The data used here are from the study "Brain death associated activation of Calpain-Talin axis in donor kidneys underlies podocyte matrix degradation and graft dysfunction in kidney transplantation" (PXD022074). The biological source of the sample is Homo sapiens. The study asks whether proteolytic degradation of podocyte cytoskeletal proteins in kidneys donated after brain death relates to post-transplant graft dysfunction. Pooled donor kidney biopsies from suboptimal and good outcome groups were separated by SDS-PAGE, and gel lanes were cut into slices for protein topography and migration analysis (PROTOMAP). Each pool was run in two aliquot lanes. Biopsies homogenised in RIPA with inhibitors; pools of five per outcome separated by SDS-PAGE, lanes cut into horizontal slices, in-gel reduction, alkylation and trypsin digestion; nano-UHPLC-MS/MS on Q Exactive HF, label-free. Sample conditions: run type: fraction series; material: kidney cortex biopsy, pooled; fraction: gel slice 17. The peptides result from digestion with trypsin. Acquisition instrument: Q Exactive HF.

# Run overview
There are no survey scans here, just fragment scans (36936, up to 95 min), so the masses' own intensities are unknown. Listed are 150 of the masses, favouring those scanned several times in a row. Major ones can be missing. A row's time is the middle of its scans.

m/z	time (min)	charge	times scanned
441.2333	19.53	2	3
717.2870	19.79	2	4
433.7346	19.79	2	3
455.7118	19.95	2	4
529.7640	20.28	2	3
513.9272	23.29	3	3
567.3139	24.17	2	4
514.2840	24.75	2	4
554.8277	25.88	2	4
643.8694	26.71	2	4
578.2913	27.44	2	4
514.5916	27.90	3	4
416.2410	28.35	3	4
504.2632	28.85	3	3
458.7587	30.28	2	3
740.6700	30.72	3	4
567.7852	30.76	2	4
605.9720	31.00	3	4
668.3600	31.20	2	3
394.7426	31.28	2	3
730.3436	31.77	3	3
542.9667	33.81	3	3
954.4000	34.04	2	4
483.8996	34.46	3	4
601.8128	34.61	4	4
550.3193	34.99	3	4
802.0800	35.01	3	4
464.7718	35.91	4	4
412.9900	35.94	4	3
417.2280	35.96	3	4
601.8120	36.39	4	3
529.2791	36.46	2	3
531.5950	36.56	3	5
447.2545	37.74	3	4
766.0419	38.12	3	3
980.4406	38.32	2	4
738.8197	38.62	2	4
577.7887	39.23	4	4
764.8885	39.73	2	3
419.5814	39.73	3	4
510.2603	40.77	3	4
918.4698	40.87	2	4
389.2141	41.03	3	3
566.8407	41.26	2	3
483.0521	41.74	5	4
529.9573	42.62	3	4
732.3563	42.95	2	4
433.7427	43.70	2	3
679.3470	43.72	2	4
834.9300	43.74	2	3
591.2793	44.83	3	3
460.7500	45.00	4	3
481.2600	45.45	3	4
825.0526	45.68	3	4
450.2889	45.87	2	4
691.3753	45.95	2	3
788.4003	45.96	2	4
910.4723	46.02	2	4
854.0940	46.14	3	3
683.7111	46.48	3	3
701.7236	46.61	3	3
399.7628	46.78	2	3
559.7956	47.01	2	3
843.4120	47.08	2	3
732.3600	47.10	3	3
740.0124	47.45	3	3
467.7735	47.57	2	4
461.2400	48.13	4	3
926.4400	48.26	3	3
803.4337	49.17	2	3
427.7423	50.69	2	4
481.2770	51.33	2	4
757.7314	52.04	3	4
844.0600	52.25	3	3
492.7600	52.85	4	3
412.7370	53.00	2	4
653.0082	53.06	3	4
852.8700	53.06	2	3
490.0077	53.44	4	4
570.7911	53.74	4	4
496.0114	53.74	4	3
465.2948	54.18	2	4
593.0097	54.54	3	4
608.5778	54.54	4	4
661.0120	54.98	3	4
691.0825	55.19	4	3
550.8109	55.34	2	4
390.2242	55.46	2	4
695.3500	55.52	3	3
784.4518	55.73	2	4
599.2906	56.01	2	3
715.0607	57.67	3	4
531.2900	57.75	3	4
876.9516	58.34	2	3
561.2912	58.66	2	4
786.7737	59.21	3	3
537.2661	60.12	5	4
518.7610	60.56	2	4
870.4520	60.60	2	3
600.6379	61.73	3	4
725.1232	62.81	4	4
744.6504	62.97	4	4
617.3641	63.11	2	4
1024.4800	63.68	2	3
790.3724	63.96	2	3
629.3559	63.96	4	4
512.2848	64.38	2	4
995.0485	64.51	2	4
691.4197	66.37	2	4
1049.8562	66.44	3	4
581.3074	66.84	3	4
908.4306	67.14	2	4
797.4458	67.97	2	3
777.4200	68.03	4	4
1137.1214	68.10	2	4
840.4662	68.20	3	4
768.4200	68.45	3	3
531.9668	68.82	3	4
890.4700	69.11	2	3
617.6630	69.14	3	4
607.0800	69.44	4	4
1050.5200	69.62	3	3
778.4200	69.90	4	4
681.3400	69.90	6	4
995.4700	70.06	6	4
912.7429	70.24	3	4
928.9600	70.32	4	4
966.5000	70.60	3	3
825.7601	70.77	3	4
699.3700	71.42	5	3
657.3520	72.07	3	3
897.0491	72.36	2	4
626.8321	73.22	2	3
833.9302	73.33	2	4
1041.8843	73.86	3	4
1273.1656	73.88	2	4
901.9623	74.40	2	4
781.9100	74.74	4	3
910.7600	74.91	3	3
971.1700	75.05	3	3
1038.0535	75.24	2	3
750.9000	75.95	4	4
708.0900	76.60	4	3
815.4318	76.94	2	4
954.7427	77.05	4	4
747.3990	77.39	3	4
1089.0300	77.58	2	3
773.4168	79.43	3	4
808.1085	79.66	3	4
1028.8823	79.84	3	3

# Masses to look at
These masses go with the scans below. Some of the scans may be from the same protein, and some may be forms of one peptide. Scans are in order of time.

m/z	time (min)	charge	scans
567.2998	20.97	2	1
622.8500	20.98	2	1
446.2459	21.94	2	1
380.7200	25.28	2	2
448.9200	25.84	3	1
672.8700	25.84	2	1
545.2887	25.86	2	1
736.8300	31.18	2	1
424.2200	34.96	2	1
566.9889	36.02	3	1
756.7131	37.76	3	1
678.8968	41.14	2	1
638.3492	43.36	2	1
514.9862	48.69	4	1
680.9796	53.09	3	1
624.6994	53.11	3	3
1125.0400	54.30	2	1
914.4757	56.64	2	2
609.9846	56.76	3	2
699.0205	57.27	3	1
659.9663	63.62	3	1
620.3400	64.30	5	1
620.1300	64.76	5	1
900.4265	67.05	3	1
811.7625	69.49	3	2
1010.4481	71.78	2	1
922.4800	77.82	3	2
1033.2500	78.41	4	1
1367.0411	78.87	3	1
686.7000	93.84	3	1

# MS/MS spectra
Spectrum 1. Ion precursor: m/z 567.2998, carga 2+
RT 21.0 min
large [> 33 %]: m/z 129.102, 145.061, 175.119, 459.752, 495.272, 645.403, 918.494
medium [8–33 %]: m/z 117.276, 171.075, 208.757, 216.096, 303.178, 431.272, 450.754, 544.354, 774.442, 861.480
Assignments:
  175.119 y1 +R
  303.178 y2 +Q
  431.272 y3 +K
  544.354 y4 +L
  645.403 y5 +T
  774.442 y6 +E
  861.480 y7 +S
  918.494 y8 +G
  459.752 y8(2+)
  495.272 y9(2+) +A
  145.061 b2 +SG
  216.096 b3 +A
  450.754 y8-18(2+)
Call: SGAGSETLKQR
Match probability: 99%
Protein: Iron-sulfur cluster transfer protein NUBPL (NUBPL, Q8TB37)

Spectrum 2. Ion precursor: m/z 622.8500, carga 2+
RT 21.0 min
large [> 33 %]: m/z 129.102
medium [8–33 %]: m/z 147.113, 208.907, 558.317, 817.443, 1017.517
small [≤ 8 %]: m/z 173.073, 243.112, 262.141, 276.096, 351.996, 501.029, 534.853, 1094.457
Assignments:
  147.113 y1 +K
  262.141 y2 +D
  817.443 y7
  1017.517 y9 +AE
  129.102 y1-18
Call: KVAEGQELKDK
Match probability: 90%
Protein: Delta(14)-sterol reductase TM7SF2 (TM7SF2, O76062)

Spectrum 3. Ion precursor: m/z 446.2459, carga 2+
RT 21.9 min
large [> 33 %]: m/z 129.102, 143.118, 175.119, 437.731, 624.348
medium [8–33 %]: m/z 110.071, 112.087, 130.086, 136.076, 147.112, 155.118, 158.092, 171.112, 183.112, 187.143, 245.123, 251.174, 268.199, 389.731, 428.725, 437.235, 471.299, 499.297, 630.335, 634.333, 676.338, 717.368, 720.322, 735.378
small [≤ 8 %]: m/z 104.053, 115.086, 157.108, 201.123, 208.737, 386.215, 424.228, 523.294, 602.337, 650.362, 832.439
Assignments:
  175.119 y1 +R
  634.333 y5
  735.378 y6 +T
  386.215 b3 +RTQ
  499.297 b4 +I
  630.335 b5 +M
  717.368 b6 +S
  157.108 y1-18
  158.092 y1-17
  245.123 y2-17
  471.299 a4
  437.235 parent-18(2+)
  437.731 parent-17(2+)
  104.053 Imm-M
  112.087 Imm-R-17
Call: RTQIMSR
Match probability: 99%
Protein: Iron-sulfur cluster transfer protein NUBPL (NUBPL, Q8TB37)

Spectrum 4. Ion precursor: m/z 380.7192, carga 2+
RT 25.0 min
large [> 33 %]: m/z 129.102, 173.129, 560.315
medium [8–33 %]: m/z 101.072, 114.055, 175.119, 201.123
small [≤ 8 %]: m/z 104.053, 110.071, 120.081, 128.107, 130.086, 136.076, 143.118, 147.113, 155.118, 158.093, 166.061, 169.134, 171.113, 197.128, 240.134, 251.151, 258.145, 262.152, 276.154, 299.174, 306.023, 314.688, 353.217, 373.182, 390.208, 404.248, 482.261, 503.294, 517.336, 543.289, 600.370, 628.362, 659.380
Assignments:
  175.119 y1 +R
  262.152 y2 +S
  390.208 y3 +Q
  503.294 y4 +L
  560.315 y5 +G
  659.380 y6 +V
  201.123 b2 +TV
  258.145 b3 +G
  158.093 y1-17
  373.182 y3-17
  543.289 y5-17
  240.134 b3-18
  353.217 b4-18
  482.261 b5-17
  173.129 a2
  143.118 internal GL-28
  171.113 internal GL
  299.174 internal GLQ
  101.072 Imm-Q
Call: TVGLQSR
Match probability: 99%
Protein: Very-long-chain 3-oxoacyl-CoA reductase (HSD17B12, Q53GQ0)

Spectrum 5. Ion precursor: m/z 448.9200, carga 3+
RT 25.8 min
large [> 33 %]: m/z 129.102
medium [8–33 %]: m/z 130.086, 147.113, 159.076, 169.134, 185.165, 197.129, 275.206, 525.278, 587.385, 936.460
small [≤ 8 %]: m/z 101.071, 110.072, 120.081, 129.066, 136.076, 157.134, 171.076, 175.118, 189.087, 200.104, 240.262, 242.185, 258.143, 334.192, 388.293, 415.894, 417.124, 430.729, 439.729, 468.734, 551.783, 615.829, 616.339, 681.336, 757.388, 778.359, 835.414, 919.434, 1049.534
Assignments:
  147.113 y1 +K
  835.414 y7
  936.460 y8 +T
  468.734 y8(2+)
  1049.534 y9 +I
  525.278 y9(2+)
  415.894 y11(3+) +PV
  197.129 b2 +VP
  129.102 y1-18
  130.086 y1-17
  258.143 y2-17
  919.434 y8-17
  169.134 a2
  101.071 Imm-Q
Call: VPVITSSKEEQK
Match probability: 90%
Protein: BTB/POZ domain-containing adapter for CUL3-mediated RhoA degradation protein 3 (KCTD10, Q9H3F6)

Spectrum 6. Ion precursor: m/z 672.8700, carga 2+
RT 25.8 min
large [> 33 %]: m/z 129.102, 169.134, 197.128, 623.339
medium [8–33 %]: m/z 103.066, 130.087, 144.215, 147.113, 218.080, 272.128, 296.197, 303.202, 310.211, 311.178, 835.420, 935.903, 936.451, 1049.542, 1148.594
The same neutral mass as scan 5, in a different charge state and at about the same time. Shared peaks include that scan's b2, y1, y7, y8 and y9.
Assignments:
  147.113 y1 +K
  835.420 y7
  936.451 y8 +T
  1049.542 y9 +I
  1148.594 y10 +V
  623.339 y11(2+) +P
  197.128 b2 +VP
  296.197 b3 +V
  129.102 y1-18
  130.087 y1-17
  169.134 a2
  310.211 internal PVI
Call: VPVITSSKEEQK
Match probability: 99%
Protein: BTB/POZ domain-containing adapter for CUL3-mediated RhoA degradation protein 3 (KCTD10, Q9H3F6)

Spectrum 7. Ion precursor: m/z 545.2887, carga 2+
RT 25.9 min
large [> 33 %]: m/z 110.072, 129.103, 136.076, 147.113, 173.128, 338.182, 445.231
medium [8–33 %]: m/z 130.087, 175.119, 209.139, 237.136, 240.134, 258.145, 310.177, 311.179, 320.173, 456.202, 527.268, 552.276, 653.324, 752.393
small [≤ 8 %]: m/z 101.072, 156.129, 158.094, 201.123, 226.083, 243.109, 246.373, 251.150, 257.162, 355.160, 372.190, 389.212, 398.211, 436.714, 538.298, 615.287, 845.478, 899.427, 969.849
Assignments:
  147.113 y1 +K
  389.212 y3 +NQ
  552.276 y4 +Y
  653.324 y5 +T
  752.393 y6 +V
  445.231 y7(2+) +H
  201.123 b2 +SL
  338.182 b3 +H
  538.298 b5 +VT
  129.103 y1-18
  130.087 y1-17
  257.162 y2-18
  258.145 y2-17
  372.190 y3-17
  436.714 y7-17(2+)
  320.173 b3-18
  173.128 a2
  209.139 internal HV-28
  237.136 internal HV
  243.109 internal NQ
  251.150 internal LH
  101.072 Imm-Q
  110.072 Imm-H
  136.076 Imm-Y
Call: SLHVTYNQK
Match probability: 99%
Protein: Polyprenol dehydrogenase (DHRSX, Q8N5I4)

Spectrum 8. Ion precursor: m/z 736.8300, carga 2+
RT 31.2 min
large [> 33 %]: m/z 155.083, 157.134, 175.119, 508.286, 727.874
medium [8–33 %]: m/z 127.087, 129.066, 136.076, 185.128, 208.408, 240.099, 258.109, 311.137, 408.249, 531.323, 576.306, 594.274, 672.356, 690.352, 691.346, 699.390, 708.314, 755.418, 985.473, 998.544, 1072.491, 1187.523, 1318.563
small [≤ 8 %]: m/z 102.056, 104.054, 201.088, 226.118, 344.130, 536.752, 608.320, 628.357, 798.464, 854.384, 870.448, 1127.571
Assignments:
  175.119 y1 +R
  531.323 y5
  755.418 y7 +SH
  870.448 y8 +D
  985.473 y9 +D
  1072.491 y10 +S
  536.752 y10(2+)
  1187.523 y11 +D
  594.274 y11(2+)
  1318.563 y12 +M
  708.314 y13(2+) +P
  155.083 b2 +GP
  127.087 a2
  344.130 internal PMD
  104.054 Imm-M
Call: GPMDSDDSHGSVLR
Match probability: 90%
Protein: ATP-dependent (S)-NAD(P)H-hydrate dehydratase (NAXD, Q8IW45)

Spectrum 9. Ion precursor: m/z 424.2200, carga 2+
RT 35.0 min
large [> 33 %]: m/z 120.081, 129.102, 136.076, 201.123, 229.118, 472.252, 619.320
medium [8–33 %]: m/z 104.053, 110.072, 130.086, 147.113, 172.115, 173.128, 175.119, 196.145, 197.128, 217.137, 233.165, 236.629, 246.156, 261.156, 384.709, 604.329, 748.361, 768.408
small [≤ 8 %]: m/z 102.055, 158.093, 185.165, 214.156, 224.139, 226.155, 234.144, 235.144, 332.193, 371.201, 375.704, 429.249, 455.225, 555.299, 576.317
Assignments:
  175.119 y1 +R
  246.156 y2 +A
  472.252 y4 +PE
  236.629 y4(2+)
  619.320 y5 +F
  748.361 y6 +E
  229.118 b2 +VE
  158.093 y1-17
  455.225 b4-18
  201.123 a2
  102.055 Imm-E
  120.081 Imm-F
Call: VEFPEAR
Match probability: 99%
Protein: BTB/POZ domain-containing adapter for CUL3-mediated RhoA degradation protein 3 (KCTD10, Q9H3F6) (or a close relative)

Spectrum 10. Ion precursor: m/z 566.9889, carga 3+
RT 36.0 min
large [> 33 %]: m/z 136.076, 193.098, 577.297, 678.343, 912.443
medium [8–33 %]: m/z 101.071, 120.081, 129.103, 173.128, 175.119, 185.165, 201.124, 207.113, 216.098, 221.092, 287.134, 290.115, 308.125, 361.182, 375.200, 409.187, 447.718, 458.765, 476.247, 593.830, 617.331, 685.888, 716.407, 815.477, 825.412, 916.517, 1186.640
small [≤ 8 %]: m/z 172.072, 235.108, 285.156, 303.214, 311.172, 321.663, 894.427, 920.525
Assignments:
  175.119 y1 +R
  361.182 y3 +GE
  617.331 y5 +QK
  716.407 y6 +V
  815.477 y7 +V
  916.517 y8 +T
  458.765 y8(2+)
  1186.640 y11 +GNV
  593.830 y11(2+)
  685.888 y13(2+) +AL
  201.124 b2 +LS
  287.134 y2-17
  311.172 b3-18
  173.128 a2
  285.156 internal LGN
  101.071 Imm-Q
Call: LSQALGNVTVVQKGER
Match probability: 99%
Protein: ATP-dependent (S)-NAD(P)H-hydrate dehydratase (NAXD, Q8IW45)
Further peaks fit a co-eluting peptide: GYSFTTTAER (2+, m/z 566.77): b2 221.092, b3 308.125, y3 375.200, y4 476.247, y5 577.297, y6 678.343, y7 825.412, y8 912.443

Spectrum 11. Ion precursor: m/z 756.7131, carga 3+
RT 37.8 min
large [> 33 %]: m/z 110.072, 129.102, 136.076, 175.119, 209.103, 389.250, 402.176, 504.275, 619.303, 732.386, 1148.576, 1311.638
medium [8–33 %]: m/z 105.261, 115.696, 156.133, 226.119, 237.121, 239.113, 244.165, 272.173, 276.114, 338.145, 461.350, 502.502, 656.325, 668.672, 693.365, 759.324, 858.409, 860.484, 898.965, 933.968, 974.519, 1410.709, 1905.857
Assignments:
  175.119 y1 +R
  389.250 y3 +TI
  504.275 y4 +D
  619.303 y5 +D
  732.386 y6 +I
  860.484 y7 +K
  974.519 y8 +N
  1148.576 y10 +SS
  1311.638 y11 +Y
  656.325 y11(2+)
  1410.709 y12 +V
  933.968 y17(2+)
  668.672 y18(3+) +H
  402.176 b3 +YTH
  858.409 b8
  237.121 a2
  209.103 internal HA
  239.113 internal TH
  110.072 Imm-H
  136.076 Imm-Y
Call: YTHAANTVVYSSNKIDDTIR
Match probability: 99%
Protein: WD repeat-containing protein 82 (WDR82, Q6UXN9)

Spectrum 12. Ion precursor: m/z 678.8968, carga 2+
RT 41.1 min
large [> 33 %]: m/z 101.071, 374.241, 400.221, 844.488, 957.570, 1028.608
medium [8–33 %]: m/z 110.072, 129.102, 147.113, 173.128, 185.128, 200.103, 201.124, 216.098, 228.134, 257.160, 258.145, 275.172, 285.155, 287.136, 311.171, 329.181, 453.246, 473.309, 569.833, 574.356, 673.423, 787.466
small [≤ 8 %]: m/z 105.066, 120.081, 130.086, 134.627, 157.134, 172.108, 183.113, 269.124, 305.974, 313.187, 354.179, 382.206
Relative to scan 10, this peptide measures about 342.17 Da lighter. Recurring here: that scan's b2. Moved by the same mass: that scan's y5 to 275.172 (y2 here), y6 to 374.241 (y3 here), y7 to 473.309 (y4 here), y8 to 574.356 (y5 here), y11 to 844.488 (y8 here).
Assignments:
  147.113 y1 +K
  275.172 y2 +Q
  374.241 y3 +V
  473.309 y4 +V
  574.356 y5 +T
  673.423 y6 +V
  787.466 y7 +N
  844.488 y8 +G
  957.570 y9 +L
  1028.608 y10 +A
  201.124 b2 +LS
  329.181 b3 +Q
  400.221 b4 +A
  129.102 y1-18
  130.086 y1-17
  257.160 y2-18
  258.145 y2-17
  569.833 y11-18(2+)
  183.113 b2-18
  311.171 b3-18
  382.206 b4-18
  173.128 a2
  157.134 internal AL-28
  172.108 internal QA-28
  185.128 internal AL
  200.103 internal QA
  216.098 internal SQ
  228.134 internal VQ
  269.124 internal SQA-18
  285.155 internal LGN
  287.136 internal SQA
  313.187 internal QAL
  101.071 Imm-Q
Call: LSQALGNVTVVQK
Match probability: 99%
Protein: ATP-dependent (S)-NAD(P)H-hydrate dehydratase (NAXD, Q8IW45)

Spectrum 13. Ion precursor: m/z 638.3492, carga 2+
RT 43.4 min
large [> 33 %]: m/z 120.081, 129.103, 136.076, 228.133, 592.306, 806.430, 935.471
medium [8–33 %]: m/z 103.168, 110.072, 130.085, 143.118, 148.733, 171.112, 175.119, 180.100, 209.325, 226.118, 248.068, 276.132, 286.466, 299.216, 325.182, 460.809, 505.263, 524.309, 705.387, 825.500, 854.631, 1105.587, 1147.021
Assignments:
  175.119 y1 +R
  505.263 y5
  592.306 y6 +S
  705.387 y7 +I
  806.430 y8 +T
  935.471 y9 +E
  1105.587 y11 +GL
  171.112 b2 +VA
  228.133 b3 +G
  143.118 a2
Call: VAGLETISTATGR
Match probability: 99%
Protein: Delta(14)-sterol reductase TM7SF2 (TM7SF2, O76062)

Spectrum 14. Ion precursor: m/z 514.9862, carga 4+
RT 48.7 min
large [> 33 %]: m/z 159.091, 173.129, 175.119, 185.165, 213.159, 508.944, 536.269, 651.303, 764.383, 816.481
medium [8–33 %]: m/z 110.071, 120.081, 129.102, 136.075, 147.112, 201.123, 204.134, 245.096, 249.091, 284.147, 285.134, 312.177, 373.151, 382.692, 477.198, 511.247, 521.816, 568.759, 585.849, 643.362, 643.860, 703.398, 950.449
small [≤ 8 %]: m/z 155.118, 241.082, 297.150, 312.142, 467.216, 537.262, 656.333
Assignments:
  175.119 y1 +R
  312.177 y2 +H
  536.269 y4 +SH
  651.303 y5 +D
  764.383 y6 +L
  382.692 y6(2+)
  950.449 y7 +W
  511.247 y8(2+) +A
  568.759 y9(2+) +D
  201.123 b2 +SI
  477.198 b4 +M(ox)E
  467.216 y7-17(2+)
  173.129 a2
  245.096 internal PM(ox)
  373.151 internal DAW
  110.071 Imm-H
  159.091 Imm-W
Call: SIM(ox)EPM(ox)SLDAWLDSHHR
Match probability: 99%
Protein: 3-hydroxyanthranilate 3,4-dioxygenase (HAAO, P46952)

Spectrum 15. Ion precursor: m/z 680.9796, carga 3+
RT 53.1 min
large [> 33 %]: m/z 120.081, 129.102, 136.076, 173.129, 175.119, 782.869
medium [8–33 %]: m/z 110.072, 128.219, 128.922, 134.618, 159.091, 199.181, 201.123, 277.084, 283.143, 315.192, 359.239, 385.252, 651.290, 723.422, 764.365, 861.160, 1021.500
Relative to scan 14, this peptide measures about 16.00 Da lighter. Shared peaks include that scan's b2, y1, y5 and y6.
Assignments:
  175.119 y1 +R
  651.290 y5
  764.365 y6 +L
  1021.500 y8 +AW
  782.869 y13(2+)
  201.123 b2 +SI
  173.129 a2
  277.084 internal M(ox)E
  110.072 Imm-H
  159.091 Imm-W
Call: SIM(ox)EPMSLDAWLDSHHR
Match probability: 90%
Protein: 3-hydroxyanthranilate 3,4-dioxygenase (HAAO, P46952)

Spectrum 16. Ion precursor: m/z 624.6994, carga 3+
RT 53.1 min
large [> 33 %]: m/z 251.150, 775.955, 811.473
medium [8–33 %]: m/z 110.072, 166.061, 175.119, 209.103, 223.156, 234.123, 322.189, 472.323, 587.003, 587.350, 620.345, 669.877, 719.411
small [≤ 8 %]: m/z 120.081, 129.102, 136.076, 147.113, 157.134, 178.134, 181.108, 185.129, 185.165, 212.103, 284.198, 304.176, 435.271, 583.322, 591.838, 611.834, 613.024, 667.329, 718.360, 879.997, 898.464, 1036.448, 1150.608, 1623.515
Assignments:
  175.119 y1 +R
  472.323 y4 +ALL
  587.350 y5 +D
  591.838 y11(2+)
  620.345 y12(2+) +G
  669.877 y13(2+) +V
  719.411 y14(2+) +V
  775.955 y15(2+) +L
  811.473 y16(2+) +A
  879.997 y17(2+) +H
  587.003 y17(3+)
  251.150 b2 +LH
  322.189 b3 +A
  435.271 b4 +L
  898.464 y8-17
  583.322 y11-17(2+)
  611.834 y12-17(2+)
  304.176 b3-18
  223.156 a2
  157.134 internal AL-28
  181.108 internal HA-28
  185.129 internal AL
  209.103 internal HA
  212.103 internal GPG
  284.198 internal ALV
  110.072 Imm-H
Call: LHALVVGPGLGRDDALLR
Match probability: 99%
Protein: ATP-dependent (S)-NAD(P)H-hydrate dehydratase (NAXD, Q8IW45)

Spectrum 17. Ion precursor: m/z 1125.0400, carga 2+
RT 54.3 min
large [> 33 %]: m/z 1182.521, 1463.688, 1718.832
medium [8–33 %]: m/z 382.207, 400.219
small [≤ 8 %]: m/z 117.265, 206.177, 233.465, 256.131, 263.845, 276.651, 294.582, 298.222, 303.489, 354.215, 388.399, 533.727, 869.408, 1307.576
Assignments:
  1182.521 y10
  1463.688 y13 +PAI
  1718.832 y16 +PSA
  400.219 b5
  382.207 b5-18
  256.131 internal PSA
Call: TAAGVMPSAPAIPGTNMYNTER
Match probability: 60%
Protein: Cadherin-related family member 2 (CDHR2, Q9BYE9), if the peptide is right

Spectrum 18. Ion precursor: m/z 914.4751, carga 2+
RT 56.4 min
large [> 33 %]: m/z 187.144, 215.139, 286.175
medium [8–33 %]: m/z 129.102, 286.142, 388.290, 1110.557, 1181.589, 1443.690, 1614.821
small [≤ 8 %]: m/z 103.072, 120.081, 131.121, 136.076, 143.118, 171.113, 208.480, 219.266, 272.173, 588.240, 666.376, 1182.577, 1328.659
Assignments:
  388.290 y3 +KIK
  666.376 y5 +YD
  1110.557 y9
  1181.589 y10 +A
  1328.659 y11 +F
  1443.690 y12 +D
  215.139 b2 +TI
  286.175 b3 +A
  129.102 y1-18
  187.144 a2
  143.118 internal AV-28
  171.113 internal AV
  120.081 Imm-F
  136.076 Imm-Y
Call: TIAVDFASEDIYDKIK
Match probability: 99%
Protein: Very-long-chain 3-oxoacyl-CoA reductase (HSD17B12, Q53GQ0)

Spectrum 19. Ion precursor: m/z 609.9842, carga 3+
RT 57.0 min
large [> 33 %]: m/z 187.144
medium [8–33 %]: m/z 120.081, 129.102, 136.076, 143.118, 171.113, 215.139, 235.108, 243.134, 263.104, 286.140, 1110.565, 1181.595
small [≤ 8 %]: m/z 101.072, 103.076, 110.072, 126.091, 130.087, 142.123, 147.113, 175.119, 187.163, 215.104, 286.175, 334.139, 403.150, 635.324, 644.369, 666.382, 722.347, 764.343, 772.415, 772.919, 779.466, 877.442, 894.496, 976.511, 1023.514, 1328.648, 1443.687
Same neutral mass as scan 18, at another charge. Shared peaks include scan 18's b2, b3, y5, y9, y10, y11 and y12.
Assignments:
  147.113 y1 +K
  666.382 y5
  779.466 y6 +I
  894.496 y7 +D
  1110.565 y9 +SE
  1181.595 y10 +A
  1328.648 y11 +F
  1443.687 y12 +D
  722.347 y12(2+)
  215.139 b2 +TI
  286.175 b3 +A
  129.102 y1-18
  130.087 y1-17
  187.144 a2
  143.118 internal AV-28
  171.113 internal AV
  215.104 internal VD
  235.108 internal DF-28
  263.104 internal DF
  286.140 internal AVD
  334.139 internal DFA
  120.081 Imm-F
  136.076 Imm-Y
Call: TIAVDFASEDIYDKIK
Match probability: 99%
Protein: Very-long-chain 3-oxoacyl-CoA reductase (HSD17B12, Q53GQ0)

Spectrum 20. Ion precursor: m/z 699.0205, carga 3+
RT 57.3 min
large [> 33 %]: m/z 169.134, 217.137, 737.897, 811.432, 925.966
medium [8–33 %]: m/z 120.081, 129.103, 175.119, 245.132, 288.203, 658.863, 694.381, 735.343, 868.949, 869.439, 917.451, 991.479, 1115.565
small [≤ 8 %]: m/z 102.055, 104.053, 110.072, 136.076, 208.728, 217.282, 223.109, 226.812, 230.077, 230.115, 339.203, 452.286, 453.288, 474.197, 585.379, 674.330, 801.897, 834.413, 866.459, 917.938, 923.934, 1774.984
Assignments:
  175.119 y1 +R
  658.863 y11(2+)
  694.381 y12(2+) +A
  737.897 y13(2+) +S
  811.432 y14(2+) +F
  868.949 y15(2+) +D
  925.966 y16(2+) +N
  991.479 y17(2+) +M
  245.132 b2 +LM
  474.197 b4 +ND
  1115.565 y9-17
  917.451 y16-17(2+)
  217.137 a2
  230.077 internal ND
  230.115 internal SAA
  104.053 Imm-M
  120.081 Imm-F
Call: LMNDFSAALNNFQAVQRR
Match probability: 90%
Protein: Syntaxin-12 (STX12, Q86Y82)

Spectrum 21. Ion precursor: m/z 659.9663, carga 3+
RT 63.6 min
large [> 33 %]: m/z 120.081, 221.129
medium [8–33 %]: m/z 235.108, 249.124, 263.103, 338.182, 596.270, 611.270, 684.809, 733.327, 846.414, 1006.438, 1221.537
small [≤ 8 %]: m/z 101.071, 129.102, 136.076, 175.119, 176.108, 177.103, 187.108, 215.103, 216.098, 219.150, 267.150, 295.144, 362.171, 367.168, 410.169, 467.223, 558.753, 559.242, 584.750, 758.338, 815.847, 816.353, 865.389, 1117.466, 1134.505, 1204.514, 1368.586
Assignments:
  175.119 y1 +R
  338.182 y2 +Y
  467.223 y3 +E
  596.270 y4 +E
  733.327 y5 +H
  367.168 y5(2+)
  846.414 y6 +L
  1006.438 y7 +C(cam)
  1134.505 y8 +Q
  1221.537 y9 +S
  611.270 y9(2+)
  1368.586 y10 +F
  684.809 y10(2+)
  758.338 y11(2+) +F
  815.847 y12(2+) +D
  865.389 y13(2+) +V
  249.124 b2 +TF
  1117.466 y8-17
  558.753 y8-18(2+)
  559.242 y8-17(2+)
  1204.514 y9-17
  221.129 a2
  187.108 internal VD-28
  215.103 internal VD
  216.098 internal SQ
  235.108 internal FS
  263.103 internal DF
  267.150 internal FF-28
  295.144 internal FF
  362.171 internal FVD
  410.169 internal DFF
  101.071 Imm-Q
  120.081 Imm-F
  136.076 Imm-Y
  816.353 y12(2+) iso1
Call: TFVDFFSQC(cam)LHEEYR
Match probability: 99%
Protein: Very-long-chain 3-oxoacyl-CoA reductase (HSD17B12, Q53GQ0)

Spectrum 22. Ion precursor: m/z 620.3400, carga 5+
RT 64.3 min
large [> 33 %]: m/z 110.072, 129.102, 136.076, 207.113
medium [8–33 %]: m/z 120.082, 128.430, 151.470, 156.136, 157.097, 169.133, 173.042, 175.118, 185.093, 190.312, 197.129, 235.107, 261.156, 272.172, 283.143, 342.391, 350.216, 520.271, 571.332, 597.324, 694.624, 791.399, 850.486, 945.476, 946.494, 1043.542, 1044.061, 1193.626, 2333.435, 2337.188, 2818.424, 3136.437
Assignments:
  175.118 y1 +R
  272.172 y2 +P
  571.332 y4 +WL
  350.216 y5(2+) +K
  1193.626 y9
  597.324 y9(2+)
  945.476 y16(2+)
  1043.542 y18(2+) +PV
  235.107 b2 +AY
  520.271 y8-17(2+)
  207.113 a2
  157.097 internal SP-28
  169.133 internal PV-28
  185.093 internal SP
  197.129 internal PV
  110.072 Imm-H
  136.076 Imm-Y
Call: AYSPELIVHPVLDSPNAVHEVEKWLPR as its M+2 isotope
Match probability: 90%
Protein: ATP-dependent (S)-NAD(P)H-hydrate dehydratase (NAXD, Q8IW45)

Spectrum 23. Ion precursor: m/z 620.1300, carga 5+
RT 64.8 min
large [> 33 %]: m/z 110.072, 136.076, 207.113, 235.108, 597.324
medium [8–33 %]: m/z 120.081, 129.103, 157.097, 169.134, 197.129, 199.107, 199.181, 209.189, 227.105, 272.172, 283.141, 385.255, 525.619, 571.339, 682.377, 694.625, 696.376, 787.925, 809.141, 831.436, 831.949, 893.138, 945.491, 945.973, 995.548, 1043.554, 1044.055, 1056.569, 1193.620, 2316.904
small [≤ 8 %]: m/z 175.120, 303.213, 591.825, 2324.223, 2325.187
Assignments:
  175.120 y1 +R
  272.172 y2 +P
  385.255 y3 +L
  571.339 y4 +W
  1056.569 y8
  1193.620 y9 +H
  597.324 y9(2+)
  682.377 y11(2+) +AV
  787.925 y13(2+) +PN
  525.619 y13(3+)
  831.436 y14(2+) +S
  945.491 y16(2+) +LD
  1043.554 y18(2+) +PV
  893.138 y23(3+)
  235.108 b2 +AY
  207.113 a2
  169.134 internal PV-28
  197.129 internal PV
  283.141 internal PNA
  110.072 Imm-H
  136.076 Imm-Y
  1044.055 y18(2+) iso1
Call: AYSPELIVHPVLDSPNAVHEVEKWLPR as its M+1 isotope
Match probability: 75%
Protein: ATP-dependent (S)-NAD(P)H-hydrate dehydratase (NAXD, Q8IW45), if the peptide is right

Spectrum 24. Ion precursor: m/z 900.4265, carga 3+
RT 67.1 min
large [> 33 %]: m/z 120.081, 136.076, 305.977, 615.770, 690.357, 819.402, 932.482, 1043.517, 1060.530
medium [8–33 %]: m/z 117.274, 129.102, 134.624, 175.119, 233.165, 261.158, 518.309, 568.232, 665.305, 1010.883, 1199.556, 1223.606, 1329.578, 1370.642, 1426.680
Assignments:
  175.119 y1 +R
  518.309 y4 +MVL
  690.357 y6 +GD
  819.402 y7 +E
  932.482 y8 +L
  1060.530 y9 +Q
  1223.606 y10 +Y
  615.770 b10(2+)
  1329.578 b11 +V
  665.305 b11(2+)
  1043.517 y9-17
  120.081 Imm-F
  136.076 Imm-Y
Call: KDYHIEEGEEVFYQLEGDMVLR
Match probability: 90%
Protein: 3-hydroxyanthranilate 3,4-dioxygenase (HAAO, P46952)

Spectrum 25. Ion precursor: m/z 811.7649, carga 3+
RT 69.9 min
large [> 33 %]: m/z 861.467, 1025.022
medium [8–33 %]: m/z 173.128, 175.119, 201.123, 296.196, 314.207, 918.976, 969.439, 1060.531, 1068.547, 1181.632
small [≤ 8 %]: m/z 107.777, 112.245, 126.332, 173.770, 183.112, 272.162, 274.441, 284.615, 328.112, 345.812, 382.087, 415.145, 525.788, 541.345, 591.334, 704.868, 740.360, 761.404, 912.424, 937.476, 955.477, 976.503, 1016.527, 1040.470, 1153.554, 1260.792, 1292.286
Assignments: nothing assigned
Call: no peptide assigned

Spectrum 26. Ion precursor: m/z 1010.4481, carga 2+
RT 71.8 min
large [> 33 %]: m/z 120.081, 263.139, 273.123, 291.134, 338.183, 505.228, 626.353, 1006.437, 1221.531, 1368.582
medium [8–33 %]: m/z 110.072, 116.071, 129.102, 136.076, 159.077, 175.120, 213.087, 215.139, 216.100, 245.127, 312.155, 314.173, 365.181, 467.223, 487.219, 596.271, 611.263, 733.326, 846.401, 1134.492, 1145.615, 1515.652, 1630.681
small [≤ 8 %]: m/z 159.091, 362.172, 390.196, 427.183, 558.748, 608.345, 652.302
Compared with scan 21, the neutral mass is about 42.00 Da heavier. Shared peaks include scan 21's y4, y5, y6, y7, y8, y9, y9(2+) and y10. Moved by the same mass: scan 21's b2 to 291.134.
Assignments:
  175.120 y1 +R
  338.183 y2 +Y
  467.223 y3 +E
  596.271 y4 +E
  733.326 y5 +H
  846.401 y6 +L
  1006.437 y7 +C(cam)
  1134.492 y8 +Q
  1221.531 y9 +S
  611.263 y9(2+)
  1368.582 y10 +F
  1515.652 y11 +F
  1630.681 y12 +D
  291.134 b2 +(ac)-TF
  390.196 b3 +V
  505.228 b4 +D
  652.302 b5 +F
  558.748 y8-18(2+)
  273.123 b2-18
  487.219 b4-18
  116.071 a1
  263.139 a2
  362.172 internal FVD
  110.072 Imm-H
  120.081 Imm-F
  136.076 Imm-Y
Call: (ac)-TFVDFFSQC(cam)LHEEYR
Match probability: 85%
Protein: Very-long-chain 3-oxoacyl-CoA reductase (HSD17B12, Q53GQ0)

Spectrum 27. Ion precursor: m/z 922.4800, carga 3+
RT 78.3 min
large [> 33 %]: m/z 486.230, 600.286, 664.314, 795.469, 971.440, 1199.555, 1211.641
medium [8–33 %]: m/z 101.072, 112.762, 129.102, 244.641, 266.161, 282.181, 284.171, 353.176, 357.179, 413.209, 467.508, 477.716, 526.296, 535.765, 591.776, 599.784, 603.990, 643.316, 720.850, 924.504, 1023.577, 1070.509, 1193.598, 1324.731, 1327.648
Assignments:
  284.171 y2 +HK
  413.209 y3 +E
  526.296 y4 +L
  795.469 y7 +GLV
  924.504 y8 +E
  1023.577 y9 +V
  1211.641 y11 +GM
  1324.731 y12 +L
  643.316 b6
  971.440 b9 +EAQ
  486.230 b9(2+)
  1070.509 b10 +V
  535.765 b10(2+)
  1199.555 b11 +E
  600.286 b11(2+)
  1327.648 b12 +Q
  664.314 b12(2+)
  720.850 b13(2+) +L
  129.102 y1-18
  266.161 y2-18
  477.716 b9-17(2+)
  591.776 b11-17(2+)
  101.072 Imm-Q
Call: ATGREQEAQVEQLLGMVEGLVLEHK as its M+1 isotope
Match probability: 99%
Protein: GTPase IMAP family member 1 (GIMAP1, Q8WWP7)

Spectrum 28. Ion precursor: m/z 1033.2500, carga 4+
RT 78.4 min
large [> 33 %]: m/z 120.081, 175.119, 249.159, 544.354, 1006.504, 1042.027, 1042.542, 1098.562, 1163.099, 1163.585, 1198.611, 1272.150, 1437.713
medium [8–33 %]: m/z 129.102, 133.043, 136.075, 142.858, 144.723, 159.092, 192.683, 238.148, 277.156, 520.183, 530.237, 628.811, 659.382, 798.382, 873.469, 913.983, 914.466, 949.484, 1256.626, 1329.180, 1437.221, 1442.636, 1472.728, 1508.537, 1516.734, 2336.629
Assignments:
  175.119 y1 +R
  544.354 y4 +QLK
  659.382 y5 +D
  873.469 y7 +VD
  1256.626 y11
  628.811 y11(2+)
  913.983 y16(2+)
  949.484 y17(2+) +A
  1006.504 y18(2+) +N
  1042.027 y19(2+) +A
  1098.562 y20(2+) +L
  1163.099 y21(2+) +E
  1198.611 y22(2+) +A
  1272.150 y23(2+) +F
  1437.221 y26(2+) +GC(cam)I
  1472.728 y27(2+) +A
  277.156 b2 +LY
  249.159 a2
  520.183 internal DMWS
  120.081 Imm-F
  133.043 Imm-C(cam)
  136.075 Imm-Y
  159.092 Imm-W
  1437.713 y26(2+) iso1
Call: LYSTSIDMWSAGC(cam)IFAELANAGRPLFPGNDVDDQLKR as its M+2 isotope
Match probability: 90%
Protein: Cyclin-dependent kinase 5 (CDK5, Q00535)

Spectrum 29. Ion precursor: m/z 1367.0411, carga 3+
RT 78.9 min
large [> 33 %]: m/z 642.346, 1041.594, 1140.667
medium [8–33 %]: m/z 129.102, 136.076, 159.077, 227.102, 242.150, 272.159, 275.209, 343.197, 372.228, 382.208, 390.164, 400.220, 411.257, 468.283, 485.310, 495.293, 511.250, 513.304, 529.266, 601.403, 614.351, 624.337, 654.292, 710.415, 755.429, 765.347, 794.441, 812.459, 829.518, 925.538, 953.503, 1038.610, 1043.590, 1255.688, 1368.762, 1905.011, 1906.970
Assignments:
  275.209 y2 +KK
  601.403 y5 +NVI
  829.518 y7 +LD
  1041.594 y9 +PD
  1140.667 y10 +V
  1255.688 y11 +D
  1368.762 y12 +L
  1905.011 y16
  159.077 b2 +TG
  272.159 b3 +L
  343.197 b4 +A
  400.220 b5 +G
  513.304 b6 +L
  642.346 b7 +E
  755.429 b8 +I
  812.459 b9 +G
  925.538 b10 +I
  1038.610 b11 +L
  129.102 y1-18
  382.208 b5-18
  495.293 b6-18
  624.337 b7-18
  794.441 b9-18
  372.228 a5
  485.310 a6
  614.351 a7
  227.102 internal PE
  242.150 internal GLA
  390.164 internal EYP
  765.347 internal PEYFLD
  136.076 Imm-Y
Call: TGLAGLEIGILVNNVGMSYEYPEYFLDVPDLDNVIKK
Match probability: 99%
Protein: Very-long-chain 3-oxoacyl-CoA reductase (HSD17B12, Q53GQ0)

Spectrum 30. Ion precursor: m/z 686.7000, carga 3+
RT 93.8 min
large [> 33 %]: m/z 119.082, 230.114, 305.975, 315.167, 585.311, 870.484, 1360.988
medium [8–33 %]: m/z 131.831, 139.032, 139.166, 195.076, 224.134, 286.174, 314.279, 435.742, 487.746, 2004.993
Assignments:
  286.174 y3 +PLG
  870.484 y8
  435.742 y8(2+)
  230.114 b2 +TQ
  315.167 internal GSVA
Call: TQGSVALSVTQDPAC(cam)KKPLG as its M+1 isotope
Match probability: 60%
Protein: 3-hydroxyanthranilate 3,4-dioxygenase (HAAO, P46952), if the peptide is right

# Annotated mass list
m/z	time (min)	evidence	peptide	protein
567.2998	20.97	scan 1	SGAGSETLKQR	NUBPL
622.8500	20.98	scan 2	KVAEGQELKDK	TM7SF2
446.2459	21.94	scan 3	RTQIMSR	NUBPL
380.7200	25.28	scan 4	TVGLQSR	HSD17B12
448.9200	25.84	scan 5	VPVITSSKEEQK	KCTD10
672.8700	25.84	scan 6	VPVITSSKEEQK	KCTD10
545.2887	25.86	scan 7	SLHVTYNQK	DHRSX
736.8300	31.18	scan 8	GPMDSDDSHGSVLR	NAXD
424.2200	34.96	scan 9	VEFPEAR	KCTD10 (or a close relative)
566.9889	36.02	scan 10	LSQALGNVTVVQKGER	NAXD
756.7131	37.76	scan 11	YTHAANTVVYSSNKIDDTIR	WDR82
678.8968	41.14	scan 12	LSQALGNVTVVQK	NAXD
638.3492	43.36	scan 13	VAGLETISTATGR	TM7SF2
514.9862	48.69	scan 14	SIM(ox)EPM(ox)SLDAWLDSHHR	HAAO
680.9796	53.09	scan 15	SIM(ox)EPMSLDAWLDSHHR	HAAO
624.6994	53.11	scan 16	LHALVVGPGLGRDDALLR	NAXD
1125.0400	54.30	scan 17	TAAGVMPSAPAIPGTNMYNTER (uncertain)	CDHR2, if the peptide is right
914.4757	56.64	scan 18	TIAVDFASEDIYDKIK	HSD17B12
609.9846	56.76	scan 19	TIAVDFASEDIYDKIK	HSD17B12
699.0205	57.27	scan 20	LMNDFSAALNNFQAVQRR	STX12
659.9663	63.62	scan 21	TFVDFFSQC(cam)LHEEYR	HSD17B12
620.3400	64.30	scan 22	AYSPELIVHPVLDSPNAVHEVEKWLPR as its M+2 isotope	NAXD
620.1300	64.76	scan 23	AYSPELIVHPVLDSPNAVHEVEKWLPR as its M+1 isotope (uncertain)	NAXD, if the peptide is right
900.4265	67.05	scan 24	KDYHIEEGEEVFYQLEGDMVLR	HAAO
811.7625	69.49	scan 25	unknown	-
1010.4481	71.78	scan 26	(ac)-TFVDFFSQC(cam)LHEEYR	HSD17B12
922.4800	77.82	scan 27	ATGREQEAQVEQLLGMVEGLVLEHK as its M+1 isotope	GIMAP1
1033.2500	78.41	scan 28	LYSTSIDMWSAGC(cam)IFAELANAGRPLFPGNDVDDQLKR as its M+2 isotope	CDK5
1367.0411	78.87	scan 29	TGLAGLEIGILVNNVGMSYEYPEYFLDVPDLDNVIKK	HSD17B12
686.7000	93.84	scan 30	TQGSVALSVTQDPAC(cam)KKPLG as its M+1 isotope (uncertain)	HAAO, if the peptide is right

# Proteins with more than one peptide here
- Scans 1 and 3: 2 peptides of Iron-sulfur cluster transfer protein NUBPL (NUBPL, Q8TB37). These scans cover residues 38-55 of its 319 residues.
- Scans 2 and 13: 2 peptides of Delta(14)-sterol reductase TM7SF2 (TM7SF2, O76062). These scans cover residues 83-93 and 323-335 of its 418 residues.
- Scans 4, 18, 19, 21, 26 and 29: 4 peptides of Very-long-chain 3-oxoacyl-CoA reductase (HSD17B12, Q53GQ0). These scans cover residues 104-156, 207-221 and 262-268 of its 312 residues.
- Scans 5, 6 and 9: 2 peptides of BTB/POZ domain-containing adapter for CUL3-mediated RhoA degradation protein 3 (KCTD10, Q9H3F6). These scans cover residues 140-151 and 242-248 of its 313 residues. 1 of the peptides could also come from a close relative.
- Scans 8, 10, 12, 16 and 22: 5 peptides of ATP-dependent (S)-NAD(P)H-hydrate dehydratase (NAXD, Q8IW45). These scans cover residues 118-162 and 220-249 of its 347 residues. Scan 23 may belong here too.
- Scans 14, 15 and 24: 2 peptides of 3-hydroxyanthranilate 3,4-dioxygenase (HAAO, P46952). These scans cover residues 44-65 and 176-192 of its 286 residues. Scan 30 may belong here too.